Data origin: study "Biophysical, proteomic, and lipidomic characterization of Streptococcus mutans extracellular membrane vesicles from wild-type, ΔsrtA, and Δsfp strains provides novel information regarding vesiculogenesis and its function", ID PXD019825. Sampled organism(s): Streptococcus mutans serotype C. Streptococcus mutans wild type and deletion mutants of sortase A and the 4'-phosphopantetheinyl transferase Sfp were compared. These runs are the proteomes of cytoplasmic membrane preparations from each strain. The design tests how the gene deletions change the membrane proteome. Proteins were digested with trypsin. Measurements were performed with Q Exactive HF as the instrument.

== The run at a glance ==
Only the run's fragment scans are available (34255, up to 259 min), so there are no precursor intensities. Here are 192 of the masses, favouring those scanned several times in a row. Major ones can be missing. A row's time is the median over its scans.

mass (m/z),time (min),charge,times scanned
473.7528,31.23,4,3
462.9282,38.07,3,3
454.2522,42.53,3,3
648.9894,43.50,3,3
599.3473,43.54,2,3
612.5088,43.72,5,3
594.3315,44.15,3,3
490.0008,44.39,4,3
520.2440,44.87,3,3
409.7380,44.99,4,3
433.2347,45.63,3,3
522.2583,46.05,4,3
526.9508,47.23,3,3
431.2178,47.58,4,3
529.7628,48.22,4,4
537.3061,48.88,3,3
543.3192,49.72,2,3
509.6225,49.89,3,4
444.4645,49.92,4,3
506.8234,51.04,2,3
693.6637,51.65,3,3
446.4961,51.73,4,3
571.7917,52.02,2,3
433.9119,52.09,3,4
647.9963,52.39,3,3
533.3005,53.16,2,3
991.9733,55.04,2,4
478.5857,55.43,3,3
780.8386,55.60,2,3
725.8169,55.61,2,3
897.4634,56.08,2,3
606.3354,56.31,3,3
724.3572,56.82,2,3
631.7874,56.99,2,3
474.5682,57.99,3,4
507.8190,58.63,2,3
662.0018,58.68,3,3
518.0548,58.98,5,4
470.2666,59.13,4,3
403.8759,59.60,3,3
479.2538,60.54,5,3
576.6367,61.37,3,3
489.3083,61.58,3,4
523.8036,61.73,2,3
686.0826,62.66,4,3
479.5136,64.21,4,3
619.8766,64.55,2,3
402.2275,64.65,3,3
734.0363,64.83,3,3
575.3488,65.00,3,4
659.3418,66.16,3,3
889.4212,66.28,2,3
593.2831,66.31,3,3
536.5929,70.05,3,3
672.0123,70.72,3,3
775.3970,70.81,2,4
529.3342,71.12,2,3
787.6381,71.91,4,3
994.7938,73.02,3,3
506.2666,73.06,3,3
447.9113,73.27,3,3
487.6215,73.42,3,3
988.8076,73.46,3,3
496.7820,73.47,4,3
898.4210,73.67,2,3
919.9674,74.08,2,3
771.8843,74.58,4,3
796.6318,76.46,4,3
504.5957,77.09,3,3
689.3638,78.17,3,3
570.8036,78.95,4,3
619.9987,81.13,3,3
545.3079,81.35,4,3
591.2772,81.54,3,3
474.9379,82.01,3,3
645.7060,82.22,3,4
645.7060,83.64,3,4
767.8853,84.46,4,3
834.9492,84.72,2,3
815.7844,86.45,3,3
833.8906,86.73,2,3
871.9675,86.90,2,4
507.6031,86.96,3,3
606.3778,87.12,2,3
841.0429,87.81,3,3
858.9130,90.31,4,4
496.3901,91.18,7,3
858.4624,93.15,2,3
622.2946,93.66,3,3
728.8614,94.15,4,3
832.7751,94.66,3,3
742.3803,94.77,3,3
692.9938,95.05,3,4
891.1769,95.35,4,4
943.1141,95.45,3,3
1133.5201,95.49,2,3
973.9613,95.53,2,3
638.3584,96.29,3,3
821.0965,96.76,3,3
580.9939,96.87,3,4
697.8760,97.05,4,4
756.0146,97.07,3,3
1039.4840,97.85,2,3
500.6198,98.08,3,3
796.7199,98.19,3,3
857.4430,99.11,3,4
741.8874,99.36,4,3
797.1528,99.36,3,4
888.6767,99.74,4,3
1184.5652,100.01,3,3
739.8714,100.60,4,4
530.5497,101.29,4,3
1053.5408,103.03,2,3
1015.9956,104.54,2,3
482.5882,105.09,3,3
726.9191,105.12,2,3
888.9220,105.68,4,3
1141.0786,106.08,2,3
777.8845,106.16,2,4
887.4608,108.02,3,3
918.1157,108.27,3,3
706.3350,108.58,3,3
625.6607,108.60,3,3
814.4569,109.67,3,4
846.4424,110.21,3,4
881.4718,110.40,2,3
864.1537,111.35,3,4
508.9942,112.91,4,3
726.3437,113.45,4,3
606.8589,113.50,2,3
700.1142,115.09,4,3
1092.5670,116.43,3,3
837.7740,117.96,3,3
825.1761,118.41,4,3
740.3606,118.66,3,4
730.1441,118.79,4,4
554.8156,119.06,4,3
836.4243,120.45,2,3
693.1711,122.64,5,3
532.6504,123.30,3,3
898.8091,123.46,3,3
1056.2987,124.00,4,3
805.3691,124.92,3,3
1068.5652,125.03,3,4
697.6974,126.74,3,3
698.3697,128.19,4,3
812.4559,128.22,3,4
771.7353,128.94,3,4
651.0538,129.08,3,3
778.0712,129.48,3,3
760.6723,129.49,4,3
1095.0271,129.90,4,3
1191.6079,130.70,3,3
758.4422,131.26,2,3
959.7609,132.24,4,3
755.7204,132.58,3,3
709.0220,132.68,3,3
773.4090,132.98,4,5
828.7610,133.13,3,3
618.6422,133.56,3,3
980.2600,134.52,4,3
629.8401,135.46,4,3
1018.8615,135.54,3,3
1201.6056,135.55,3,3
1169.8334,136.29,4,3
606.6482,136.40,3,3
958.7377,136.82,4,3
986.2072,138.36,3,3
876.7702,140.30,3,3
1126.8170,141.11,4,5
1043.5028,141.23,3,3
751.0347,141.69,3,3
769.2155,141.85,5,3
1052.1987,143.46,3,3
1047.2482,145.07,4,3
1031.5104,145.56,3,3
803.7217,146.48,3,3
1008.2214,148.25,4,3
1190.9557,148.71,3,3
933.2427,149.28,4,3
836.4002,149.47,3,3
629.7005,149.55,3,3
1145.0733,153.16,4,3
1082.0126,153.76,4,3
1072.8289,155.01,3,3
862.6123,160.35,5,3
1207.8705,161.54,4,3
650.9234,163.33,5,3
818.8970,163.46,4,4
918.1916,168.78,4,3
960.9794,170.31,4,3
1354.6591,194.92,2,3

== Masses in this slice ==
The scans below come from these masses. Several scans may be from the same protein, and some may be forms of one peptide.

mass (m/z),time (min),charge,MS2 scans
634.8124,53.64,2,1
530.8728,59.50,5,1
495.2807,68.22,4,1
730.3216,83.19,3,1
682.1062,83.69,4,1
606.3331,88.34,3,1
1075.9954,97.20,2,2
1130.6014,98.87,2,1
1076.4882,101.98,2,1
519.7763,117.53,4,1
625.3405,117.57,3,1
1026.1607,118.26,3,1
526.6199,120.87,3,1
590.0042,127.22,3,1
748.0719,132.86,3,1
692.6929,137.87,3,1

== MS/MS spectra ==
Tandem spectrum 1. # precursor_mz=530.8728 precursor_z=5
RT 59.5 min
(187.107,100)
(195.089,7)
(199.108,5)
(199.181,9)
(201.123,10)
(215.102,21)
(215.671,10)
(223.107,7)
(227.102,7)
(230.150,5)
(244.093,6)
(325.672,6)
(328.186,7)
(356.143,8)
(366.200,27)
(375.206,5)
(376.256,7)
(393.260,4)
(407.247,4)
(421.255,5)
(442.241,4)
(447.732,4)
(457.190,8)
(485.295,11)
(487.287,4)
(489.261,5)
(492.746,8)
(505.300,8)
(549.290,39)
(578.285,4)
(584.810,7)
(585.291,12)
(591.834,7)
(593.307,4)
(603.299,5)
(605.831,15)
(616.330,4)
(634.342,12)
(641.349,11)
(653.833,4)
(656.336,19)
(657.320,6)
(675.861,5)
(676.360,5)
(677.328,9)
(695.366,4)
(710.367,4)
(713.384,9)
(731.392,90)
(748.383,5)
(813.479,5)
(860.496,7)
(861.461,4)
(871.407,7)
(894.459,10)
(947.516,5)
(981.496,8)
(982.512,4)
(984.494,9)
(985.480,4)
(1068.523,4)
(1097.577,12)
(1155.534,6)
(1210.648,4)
Fragment matches:
  187.107 a2
  195.089 int GH
  199.108 int PE-CO
  215.102 b2
  227.102 int PE
  230.150 int TK
  328.186 b3
  356.143 int PEE
  366.200 y6^2+
  376.256 y3
  421.255 int LLGH
  447.732 y7^2+
  457.190 int PEET
  487.287 y4-H2O
  505.300 y4
  549.290 b10^2+
  578.285 y10^2+
  585.291 int PEETK
  616.330 y5-H2O
  634.342 y5
  656.336 b12^2+
  677.328 int PIHDVD
  713.384 y6-H2O
  731.392 y6
  894.459 y7
  981.496 y8
  1068.523 y9
  1097.577 b10
Proposed peptide: DVLLGHPIHDVDIASSSYPEETKK, 99%
Source protein: CCA-adding enzyme (cca, Q8DUL8)

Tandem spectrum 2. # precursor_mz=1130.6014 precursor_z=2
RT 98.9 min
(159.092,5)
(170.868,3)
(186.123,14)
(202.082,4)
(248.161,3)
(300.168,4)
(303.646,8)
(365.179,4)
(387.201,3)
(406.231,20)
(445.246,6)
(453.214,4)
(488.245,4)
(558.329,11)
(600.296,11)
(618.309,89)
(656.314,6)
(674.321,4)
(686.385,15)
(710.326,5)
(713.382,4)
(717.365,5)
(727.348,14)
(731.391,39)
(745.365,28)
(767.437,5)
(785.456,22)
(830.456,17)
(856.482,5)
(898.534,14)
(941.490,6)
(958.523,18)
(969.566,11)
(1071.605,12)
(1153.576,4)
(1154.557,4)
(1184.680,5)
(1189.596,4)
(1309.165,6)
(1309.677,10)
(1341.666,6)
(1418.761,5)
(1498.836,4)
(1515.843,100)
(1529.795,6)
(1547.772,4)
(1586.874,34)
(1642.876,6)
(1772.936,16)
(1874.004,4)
Fragment matches:
  159.092 Imm-W
  186.123 b2
  202.082 int NS
  248.161 y2
  300.168 b3
  387.201 b4
  406.231 y4
  445.246 int PSFL
  488.245 b5
  558.329 int PSFLI
  600.296 y6-H2O
  618.309 y6
  656.314 b6-H2O
  674.321 b6
  686.385 int PSFLIQ
  713.382 y7-H2O
  717.365 a7
  727.348 b7-H2O
  731.391 y7
  745.365 b7
  830.456 y8
  941.490 y9-NH3
  958.523 y9
  1071.605 y10
  1184.680 y11
  1189.596 b11
  1418.761 y13
  1498.836 y14-NH3
  1515.843 y14
  1529.795 b14
  1586.874 y15
  1642.876 b15
  1772.936 y16
  1874.004 y17
Proposed peptide: GKNSTWAPSFLIQVLPDGTTK, 99%
Source protein: Levansucrase (ftf, P11701)

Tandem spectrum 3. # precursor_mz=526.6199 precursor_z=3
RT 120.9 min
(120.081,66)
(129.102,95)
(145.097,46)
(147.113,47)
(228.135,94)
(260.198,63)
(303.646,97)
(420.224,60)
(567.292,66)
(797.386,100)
Fragment matches:
  120.081 Imm-F
  129.102 y1-H2O
  147.113 y1
  228.135 b2
  260.198 y2
  420.224 y3
  567.292 y4
  797.386 y6
Proposed peptide: LNVPMLIETFC(cam)LK, 99%
Source protein: Aminotransferase (IGS65_004045, A0AAX1K4P7)

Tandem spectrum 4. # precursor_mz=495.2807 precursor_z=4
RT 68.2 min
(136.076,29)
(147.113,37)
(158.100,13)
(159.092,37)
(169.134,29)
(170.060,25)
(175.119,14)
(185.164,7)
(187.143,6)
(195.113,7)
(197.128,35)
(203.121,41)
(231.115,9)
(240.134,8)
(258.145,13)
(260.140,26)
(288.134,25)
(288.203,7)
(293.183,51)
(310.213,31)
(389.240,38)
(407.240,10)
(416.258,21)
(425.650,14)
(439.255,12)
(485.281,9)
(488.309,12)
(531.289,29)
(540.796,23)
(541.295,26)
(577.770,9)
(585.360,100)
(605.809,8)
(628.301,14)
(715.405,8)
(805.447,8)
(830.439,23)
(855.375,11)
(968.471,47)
Fragment matches:
  147.113 y1
  258.145 y2-H2O
  293.183 y5^2+
  310.213 int LPV
  389.240 y3
  439.255 int PVLE
  488.309 y4
  540.796 b9^2+
  541.295 b9^2+ 13C
  585.360 y5
Proposed peptide: LKHLPSEFQEALPVLEK, 90%
Source protein: CCA-adding enzyme (cca, Q8DUL8)

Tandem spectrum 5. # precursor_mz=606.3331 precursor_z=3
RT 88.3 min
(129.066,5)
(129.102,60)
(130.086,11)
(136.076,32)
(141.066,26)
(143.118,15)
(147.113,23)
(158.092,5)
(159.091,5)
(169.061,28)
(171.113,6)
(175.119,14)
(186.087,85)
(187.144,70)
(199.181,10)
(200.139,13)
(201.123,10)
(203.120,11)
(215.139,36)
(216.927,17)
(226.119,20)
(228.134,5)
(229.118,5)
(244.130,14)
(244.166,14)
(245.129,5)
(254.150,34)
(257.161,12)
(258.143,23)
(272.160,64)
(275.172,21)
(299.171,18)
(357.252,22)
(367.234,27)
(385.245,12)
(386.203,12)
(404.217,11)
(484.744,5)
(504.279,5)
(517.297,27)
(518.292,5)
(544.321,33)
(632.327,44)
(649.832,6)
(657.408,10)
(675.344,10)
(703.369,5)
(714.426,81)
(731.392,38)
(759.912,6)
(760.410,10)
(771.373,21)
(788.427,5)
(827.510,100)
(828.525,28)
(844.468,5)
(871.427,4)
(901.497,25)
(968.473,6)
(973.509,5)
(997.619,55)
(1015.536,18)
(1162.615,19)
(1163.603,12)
Fragment matches:
  129.102 y1-H2O
  130.086 y1-NH3
  147.113 y1
  158.092 a2
  169.061 b2-NH3
  186.087 b2
  257.161 y2-H2O
  258.143 y2-NH3
  275.172 y2
  299.171 b3
  386.203 y3-H2O
  404.217 y3
  504.279 int IDKF
  517.297 y4
  632.327 y5
  703.369 y12^2+
  731.392 y6
  759.912 y13^2+
  844.468 y7
  901.497 y8
  973.509 b9
  1015.536 y9
  1162.615 y10
Proposed peptide: ANIIDKFNGLVDLEQK, 99%
Source protein: CCA-adding enzyme (cca, Q8DUL8)
Probably co-isolated: TLGIIGLGAIGAR [z=2] - y1 175.119, b2 215.139, b3 272.160, b4 385.245, y6 544.321, y7 657.408, y8 714.426, y9 827.510, y11 997.619

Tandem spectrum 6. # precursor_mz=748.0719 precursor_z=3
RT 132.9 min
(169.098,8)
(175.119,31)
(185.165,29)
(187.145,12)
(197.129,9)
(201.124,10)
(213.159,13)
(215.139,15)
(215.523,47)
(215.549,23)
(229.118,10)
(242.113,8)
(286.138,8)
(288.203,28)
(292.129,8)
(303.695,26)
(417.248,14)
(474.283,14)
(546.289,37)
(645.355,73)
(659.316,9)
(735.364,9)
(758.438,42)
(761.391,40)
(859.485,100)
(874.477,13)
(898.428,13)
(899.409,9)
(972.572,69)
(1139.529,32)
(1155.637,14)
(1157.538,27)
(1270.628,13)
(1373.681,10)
Fragment matches:
  175.119 y1
  185.165 int LV-CO
  187.145 int TL-CO
  197.129 int TL-H2O
  201.124 int VE-CO
  213.159 int LV
  215.139 int TL
  229.118 int VE
  288.203 y2
  292.129 int YQ
  417.248 y3
  546.289 y4
  645.355 y5
  735.364 b6
  758.438 y6
  859.485 y7
  898.428 b7
  972.572 y8
  1139.529 b10-H2O
  1157.538 b10
  1270.628 b11
Proposed peptide: KTDVYQYSATLLTLVEELR, 99%
Source protein: CCA-adding enzyme (cca, Q8DUL8)
Probably co-isolated: IMREEFDKIGAVEMLAPALLTADLWR [z=4] - y3 474.283, b5 659.316, y6 761.391, y7 874.477

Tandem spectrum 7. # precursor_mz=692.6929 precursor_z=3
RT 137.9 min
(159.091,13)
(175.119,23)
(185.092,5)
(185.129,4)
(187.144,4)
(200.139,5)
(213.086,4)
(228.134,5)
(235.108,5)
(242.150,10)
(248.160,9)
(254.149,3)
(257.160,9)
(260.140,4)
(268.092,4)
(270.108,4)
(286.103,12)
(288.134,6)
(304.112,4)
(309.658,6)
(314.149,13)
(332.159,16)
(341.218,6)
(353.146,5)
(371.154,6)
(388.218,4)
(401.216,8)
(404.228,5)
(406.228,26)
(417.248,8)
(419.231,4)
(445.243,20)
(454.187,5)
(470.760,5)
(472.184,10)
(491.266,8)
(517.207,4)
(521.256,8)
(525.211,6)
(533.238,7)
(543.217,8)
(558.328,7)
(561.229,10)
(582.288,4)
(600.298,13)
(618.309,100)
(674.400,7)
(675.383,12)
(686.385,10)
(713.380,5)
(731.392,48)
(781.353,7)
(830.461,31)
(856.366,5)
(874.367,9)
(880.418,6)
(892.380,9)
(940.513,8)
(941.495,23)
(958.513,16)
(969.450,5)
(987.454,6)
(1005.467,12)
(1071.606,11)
Against scan 2, this peptide measures about 184.13 Da lighter. The peaks in common include scan 2's y2, y4, y6, y7, y8, y9 and y10. Moved by the same mass: scan 2's b5 to 304.112 (b3 here), b7 to 561.229 (b5 here), b11 to 1005.467 (b9 here).
Fragment matches:
  159.091 Imm-W
  185.092 int PS
  200.139 int QV-CO
  213.086 int PD
  228.134 int QV
  235.108 int SF
  242.150 int IQ
  248.160 y2
  260.140 int TW-CO
  270.108 int PDG
  286.103 b3-H2O
  288.134 int TW
  304.112 b3
  309.658 y6^2+
  314.149 int PSF-H2O
  332.159 int PSF
  341.218 int IQV
  371.154 int PDGT
  388.218 y4-H2O
  406.228 y4
  445.243 int PSFL
  470.760 y9-H2O^2+
  472.184 b4-H2O
  521.256 y5
  533.238 a5
  543.217 b5-H2O
  558.328 int PSFLI
  561.229 b5
  600.298 y6-H2O
  618.309 y6
  686.385 int PSFLIQ
  713.380 y7-H2O
  731.392 y7
  830.461 y8
  874.367 b8-H2O
  892.380 b8
  940.513 y9-H2O
  941.495 y9-NH3
  958.513 y9
  987.454 b9-H2O
  1005.467 b9
  1071.606 y10
Proposed peptide: N(deam)STWAPSFLIQVLPDGTTK, 98%
Source protein: Levansucrase (ftf, P11701)

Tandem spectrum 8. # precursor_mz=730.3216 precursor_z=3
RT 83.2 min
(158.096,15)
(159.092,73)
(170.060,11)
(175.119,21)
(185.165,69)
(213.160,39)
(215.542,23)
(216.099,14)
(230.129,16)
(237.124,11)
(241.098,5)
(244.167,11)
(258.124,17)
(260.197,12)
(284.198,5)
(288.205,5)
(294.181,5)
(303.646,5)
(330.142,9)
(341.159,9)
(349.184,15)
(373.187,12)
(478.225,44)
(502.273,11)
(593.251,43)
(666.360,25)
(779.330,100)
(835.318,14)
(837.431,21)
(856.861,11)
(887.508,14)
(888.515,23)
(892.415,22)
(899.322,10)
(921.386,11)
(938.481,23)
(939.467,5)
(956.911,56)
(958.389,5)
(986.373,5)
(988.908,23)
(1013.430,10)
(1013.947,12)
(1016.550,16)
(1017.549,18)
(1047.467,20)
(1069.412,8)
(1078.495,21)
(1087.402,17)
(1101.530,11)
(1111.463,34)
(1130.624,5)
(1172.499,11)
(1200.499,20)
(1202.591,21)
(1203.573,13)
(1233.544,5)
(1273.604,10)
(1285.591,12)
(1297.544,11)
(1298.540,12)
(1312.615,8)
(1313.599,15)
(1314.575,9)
Fragment matches:
  159.092 Imm-W
  175.119 y1
  185.165 a2
  213.160 b2
  284.198 b3
  349.184 y3
  478.225 y4
  593.251 y5
  779.330 y6
  892.415 y7
  956.911 y16-CH4SO^2+
  988.908 y16^2+
  1047.467 b10-CH4SO
  1078.495 y8
  1111.463 b10
  1233.544 b11-CH4SO
  1297.544 b11
  1298.540 b11 13C
Proposed peptide: VLAEM(ox)TQQGDWIWDESSR with a sodium ion in place of a proton (+21.982 Da); the site is not settled, 90%
Source protein: Levansucrase (ftf, P11701)

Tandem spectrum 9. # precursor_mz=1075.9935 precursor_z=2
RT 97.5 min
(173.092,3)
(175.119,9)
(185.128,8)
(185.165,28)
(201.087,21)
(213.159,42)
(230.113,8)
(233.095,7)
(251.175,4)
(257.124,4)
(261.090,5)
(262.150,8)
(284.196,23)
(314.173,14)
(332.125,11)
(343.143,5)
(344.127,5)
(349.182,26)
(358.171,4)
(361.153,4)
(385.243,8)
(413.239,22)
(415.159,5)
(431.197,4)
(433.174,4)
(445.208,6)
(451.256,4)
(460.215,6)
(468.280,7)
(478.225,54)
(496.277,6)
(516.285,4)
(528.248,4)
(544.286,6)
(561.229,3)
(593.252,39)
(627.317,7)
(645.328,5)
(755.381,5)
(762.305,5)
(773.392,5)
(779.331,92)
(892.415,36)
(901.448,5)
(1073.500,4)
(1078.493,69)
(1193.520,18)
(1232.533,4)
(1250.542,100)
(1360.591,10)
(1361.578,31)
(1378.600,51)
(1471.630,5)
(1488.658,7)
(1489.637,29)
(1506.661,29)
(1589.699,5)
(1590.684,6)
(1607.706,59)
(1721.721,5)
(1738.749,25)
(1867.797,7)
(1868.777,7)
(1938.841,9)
Compared with scan 8, the neutral mass is about 37.97 Da lighter. The peaks in common include that scan's b3, y1, y3, y4, y5, y6, y7 and y8. Moved by the same mass: that scan's b10 to 1073.500.
Fragment matches:
  173.092 int AE-CO
  175.119 y1
  185.128 int LA
  185.165 a2
  201.087 int AE
  213.159 b2
  230.113 int TQ
  233.095 int MT
  257.124 int QQ
  261.090 int EM
  262.150 y2
  284.196 b3
  314.173 int LAE
  332.125 int AEM
  343.143 int MTQ-H2O
  349.182 y3
  358.171 int TQQ
  361.153 int MTQ
  385.243 a4
  413.239 b4
  433.174 int AEMT
  445.208 int LAEM
  460.215 y4-H2O
  478.225 y4
  593.252 y5
  627.317 b6-H2O
  645.328 b6
  755.381 b7-H2O
  762.305 y6-NH3
  773.392 b7
  779.331 y6
  892.415 y7
  901.448 b8
  1073.500 b10
  1078.493 y8
  1193.520 y9
  1232.533 y10-H2O
  1250.542 y10
  1360.591 y11-H2O
  1361.578 y11-NH3
  1378.600 y11
  1488.658 y12-H2O
  1489.637 y12-NH3
  1506.661 y12
  1589.699 y13-H2O
  1590.684 y13-NH3
  1607.706 y13
  1721.721 y14-NH3
  1738.749 y14
  1867.797 y15
  1938.841 y16
Proposed peptide: VLAEMTQQGDWIWDESSR, 99%
Source protein: Levansucrase (ftf, P11701)

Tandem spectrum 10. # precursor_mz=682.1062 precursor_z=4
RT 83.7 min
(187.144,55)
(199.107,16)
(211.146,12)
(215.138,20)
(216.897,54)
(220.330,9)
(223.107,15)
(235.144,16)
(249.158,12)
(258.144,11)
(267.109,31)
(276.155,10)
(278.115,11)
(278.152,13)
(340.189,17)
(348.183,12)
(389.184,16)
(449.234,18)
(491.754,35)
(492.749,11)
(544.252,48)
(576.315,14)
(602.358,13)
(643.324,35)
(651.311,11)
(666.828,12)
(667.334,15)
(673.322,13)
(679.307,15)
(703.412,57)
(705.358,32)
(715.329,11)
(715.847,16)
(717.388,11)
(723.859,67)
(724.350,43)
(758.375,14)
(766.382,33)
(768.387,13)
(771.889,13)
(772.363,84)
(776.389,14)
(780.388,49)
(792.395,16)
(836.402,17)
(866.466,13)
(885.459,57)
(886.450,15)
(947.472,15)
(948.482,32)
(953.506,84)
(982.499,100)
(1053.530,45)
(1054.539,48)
Fragment matches:
  199.107 b2
  211.146 int PL
  267.109 int HE
  278.152 y2
  389.184 y3-H2O
  491.754 y8^2+
  544.252 y4
  576.315 int PLEVH
  643.324 y5
  651.311 b7-H2O
  666.828 b13^2+
  667.334 b13^2+ 13C
  705.358 int PLEVHE
  715.329 b14-NH3^2+
  768.387 b8
  772.363 y6
  780.388 b15^2+
  982.499 y8
  1053.530 y9
  1054.539 y9 13C
Proposed peptide: TPNGELGVLANHENLIAPLEVHEMK, 99%
Source protein: ATP synthase epsilon chain (atpC, P95790)

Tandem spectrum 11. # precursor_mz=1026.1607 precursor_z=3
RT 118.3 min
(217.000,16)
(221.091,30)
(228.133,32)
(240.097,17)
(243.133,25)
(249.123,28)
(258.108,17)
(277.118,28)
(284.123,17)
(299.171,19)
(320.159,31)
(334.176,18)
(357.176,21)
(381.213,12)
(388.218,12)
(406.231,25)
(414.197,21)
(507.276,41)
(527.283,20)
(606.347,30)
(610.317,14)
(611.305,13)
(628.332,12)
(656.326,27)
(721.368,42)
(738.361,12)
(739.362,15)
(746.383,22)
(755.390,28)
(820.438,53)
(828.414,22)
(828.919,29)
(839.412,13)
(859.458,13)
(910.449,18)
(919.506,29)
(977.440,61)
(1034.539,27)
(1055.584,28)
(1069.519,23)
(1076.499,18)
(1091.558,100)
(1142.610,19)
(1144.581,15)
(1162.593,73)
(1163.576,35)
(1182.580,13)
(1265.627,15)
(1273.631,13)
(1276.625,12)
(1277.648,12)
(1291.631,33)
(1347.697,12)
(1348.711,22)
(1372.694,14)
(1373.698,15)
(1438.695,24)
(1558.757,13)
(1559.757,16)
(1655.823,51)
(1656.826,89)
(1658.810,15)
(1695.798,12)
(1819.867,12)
Fragment matches:
  221.091 b2
  334.176 b3
  381.213 y3
  746.383 y6
  828.414 y15^2+
  828.919 y15^2+ 13C
  859.458 y7
  1055.584 y9
  1069.519 y19^2+
  1142.610 y10
  1372.694 y12
  1373.698 y12 13C
  1558.757 y14
  1559.757 y14 13C
  1655.823 y15
  1656.826 y15 13C
Proposed peptide: GYLEFDNVTFAYPGETESPVLHDISFK selected as M+1, 90%
Probably co-isolated: NIEGLEVGQEITVEQFEAGDVVDVTGTTK [z=3] - b2 228.133, b3 357.176, y4 406.231, b4 414.197, y5 507.276, b5 527.283, y6 606.347, b6 656.326, y7 721.368, b7 755.390, y8 820.438, y9 919.506, y10 1034.539, y11 1091.558, y12 1162.593, y13 1291.631, y14 1438.695, y16 1695.798

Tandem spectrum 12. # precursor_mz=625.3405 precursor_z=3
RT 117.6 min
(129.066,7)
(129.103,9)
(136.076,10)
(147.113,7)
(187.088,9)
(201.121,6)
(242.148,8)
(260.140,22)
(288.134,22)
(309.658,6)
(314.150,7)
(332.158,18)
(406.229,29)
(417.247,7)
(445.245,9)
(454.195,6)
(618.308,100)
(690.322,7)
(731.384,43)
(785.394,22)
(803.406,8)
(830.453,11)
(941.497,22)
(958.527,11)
Against scan 2, this peptide measures about 386.19 Da lighter. Recurring here: scan 2's y4, y6, y7, y8 and y9. Shifted by that mass: that scan's b6 to 288.134 (b2 here), b11 to 803.406 (b7 here).
Fragment matches:
  129.103 y1-H2O
  147.113 y1
  242.148 int IQ
  260.140 a2
  288.134 b2
  309.658 y6^2+
  314.150 int PSF-H2O
  332.158 int PSF
  406.229 y4
  445.245 int PSFL
  618.308 y6
  690.322 b6
  731.384 y7
  785.394 b7-H2O
  803.406 b7
  830.453 y8
  941.497 y9-NH3
  958.527 y9
Proposed peptide: TWAPSFLIQVLPDGTTK, 99%
Source protein: Levansucrase (ftf, P11701)

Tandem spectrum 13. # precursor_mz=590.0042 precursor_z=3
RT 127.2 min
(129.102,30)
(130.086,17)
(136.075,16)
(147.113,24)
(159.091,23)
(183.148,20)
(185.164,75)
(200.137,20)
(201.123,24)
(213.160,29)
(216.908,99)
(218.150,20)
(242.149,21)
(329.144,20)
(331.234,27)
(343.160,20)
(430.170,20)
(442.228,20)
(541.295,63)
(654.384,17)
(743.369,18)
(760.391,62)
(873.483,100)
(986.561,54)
Fragment matches:
  129.102 y1-H2O
  130.086 y1-NH3
  147.113 y1
  159.091 Imm-W
  185.164 a2
  200.137 y2-H2O
  201.123 y2-NH3
  213.160 b2
  218.150 y2
  242.149 int LQ
  329.144 int VDN
  331.234 y3
  343.160 int DNL
  430.170 int QDW
  442.228 int VDNL
  541.295 b5
  654.384 b6
  743.369 y6-NH3
  760.391 y6
  873.483 y7
  986.561 y8
Proposed peptide: IVVDNLQILQDWLAK, 99%
Source protein: Aminotransferase (IGS65_004045, A0AAX1K4P7)

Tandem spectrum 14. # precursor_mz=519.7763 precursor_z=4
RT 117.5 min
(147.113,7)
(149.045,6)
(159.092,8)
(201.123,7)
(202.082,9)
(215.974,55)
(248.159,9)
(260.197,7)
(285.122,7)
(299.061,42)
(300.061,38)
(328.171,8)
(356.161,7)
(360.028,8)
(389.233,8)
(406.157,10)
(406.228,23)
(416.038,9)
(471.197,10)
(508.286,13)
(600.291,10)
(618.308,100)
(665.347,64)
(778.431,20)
Fragment matches:
  147.113 y1
  159.092 Imm-W
  202.082 b2
  248.159 y2
  285.122 b3-H2O
  406.228 y4
  471.197 b4-H2O
  618.308 y6
Proposed peptide: NSTWAPSFLIQVLPDGTTK selected as M+1, 90%
Source protein: Levansucrase (ftf, P11701)

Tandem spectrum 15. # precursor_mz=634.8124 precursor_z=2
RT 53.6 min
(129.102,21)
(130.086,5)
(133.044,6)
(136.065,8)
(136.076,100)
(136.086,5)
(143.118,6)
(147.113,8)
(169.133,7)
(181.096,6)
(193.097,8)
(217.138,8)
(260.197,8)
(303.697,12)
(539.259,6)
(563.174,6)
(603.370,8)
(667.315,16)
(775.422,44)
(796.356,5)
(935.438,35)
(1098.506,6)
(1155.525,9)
Fragment matches:
  129.102 y1-H2O
  130.086 y1-NH3
  133.044 Imm-C(cam)
  136.076 Imm-Y
  143.118 a2
  147.113 y1
  260.197 y2
  603.370 y5
  775.422 y7
  935.438 y8
  1098.506 y9
  1155.525 y10
Proposed peptide: LGYC(cam)GDTEILK, 99%
Source protein: Aminotransferase (IGS65_004045, A0AAX1K4P7)

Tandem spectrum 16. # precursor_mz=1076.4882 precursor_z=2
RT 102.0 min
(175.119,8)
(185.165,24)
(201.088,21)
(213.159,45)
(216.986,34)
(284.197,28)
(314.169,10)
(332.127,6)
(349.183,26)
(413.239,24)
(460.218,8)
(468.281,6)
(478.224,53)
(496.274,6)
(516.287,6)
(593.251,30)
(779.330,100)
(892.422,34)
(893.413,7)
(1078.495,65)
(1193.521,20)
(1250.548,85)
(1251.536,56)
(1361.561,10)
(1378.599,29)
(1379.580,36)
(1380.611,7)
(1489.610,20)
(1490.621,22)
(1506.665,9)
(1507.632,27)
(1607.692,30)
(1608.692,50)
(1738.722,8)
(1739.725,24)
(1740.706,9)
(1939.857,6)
Relative to scan 9, the neutral mass is about 0.99 Da heavier. Shared peaks include scan 9's y3, y4, y5, y6, y7, y8, y9 and y10. Shifted by that mass: that scan's y11 to 1379.580, y12 to 1507.632, y13 to 1608.692, y14 to 1739.725.
Fragment matches:
  175.119 y1
  185.165 a2
  201.088 int AE
  213.159 b2
  284.197 b3
  314.169 int LAE
  332.127 int AEM
  349.183 y3
  413.239 b4
  460.218 y4-H2O
  478.224 y4
  593.251 y5
  779.330 y6
  892.422 y7
  1078.495 y8
  1193.521 y9
  1250.548 y10
  1361.561 y11-H2O
  1379.580 y11
  1490.621 y12-NH3
  1507.632 y12
  1608.692 y13
  1739.725 y14
Proposed peptide: VLAEMTQQ(deam)GDWIWDESSR, 60%; alternatively VLAEMTQ(deam)QGDWIWDESSR, 35%
The fragments leave the site open.
Source protein: Levansucrase (ftf, P11701)

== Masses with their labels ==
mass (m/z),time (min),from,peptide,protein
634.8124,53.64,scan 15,LGYC(cam)GDTEILK,Aminotransferase (A0AAX1K4P7)
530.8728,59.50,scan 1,DVLLGHPIHDVDIASSSYPEETKK,cca
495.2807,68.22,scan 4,LKHLPSEFQEALPVLEK,cca
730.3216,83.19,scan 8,VLAEM(ox)TQQGDWIWDESSR with a sodium ion in place of a proton (+21.982 Da) (unlocalised),ftf
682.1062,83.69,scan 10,TPNGELGVLANHENLIAPLEVHEMK,atpC
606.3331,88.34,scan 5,ANIIDKFNGLVDLEQK,cca
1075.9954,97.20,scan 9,VLAEMTQQGDWIWDESSR,ftf
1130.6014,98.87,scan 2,GKNSTWAPSFLIQVLPDGTTK,ftf
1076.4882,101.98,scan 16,VLAEMTQQ(deam)GDWIWDESSR (site uncertain),ftf
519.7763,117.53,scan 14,NSTWAPSFLIQVLPDGTTK selected as M+1,ftf
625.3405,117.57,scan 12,TWAPSFLIQVLPDGTTK,ftf
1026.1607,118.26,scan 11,GYLEFDNVTFAYPGETESPVLHDISFK selected as M+1,-
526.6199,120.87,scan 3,LNVPMLIETFC(cam)LK,Aminotransferase (A0AAX1K4P7)
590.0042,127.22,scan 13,IVVDNLQILQDWLAK,Aminotransferase (A0AAX1K4P7)
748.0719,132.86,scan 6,KTDVYQYSATLLTLVEELR,cca
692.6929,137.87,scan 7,N(deam)STWAPSFLIQVLPDGTTK,ftf

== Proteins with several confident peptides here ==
- Scans 1, 4, 5 and 6: 4 peptides of CCA-adding enzyme (cca, Q8DUL8). These scans cover residues 3-19, 36-59, 129-144 and 305-323 of its 401 residues.
- Scans 2, 7, 8, 9, 12, 14 and 16: 4 peptides of Levansucrase (ftf, P11701). These scans cover residues 605-643 of its 795 residues.
- Scans 3, 13 and 15: 3 peptides of Aminotransferase (IGS65_004045, A0AAX1K4P7). These scans cover residues 280-294, 313-325 and 348-358 of its 378 residues.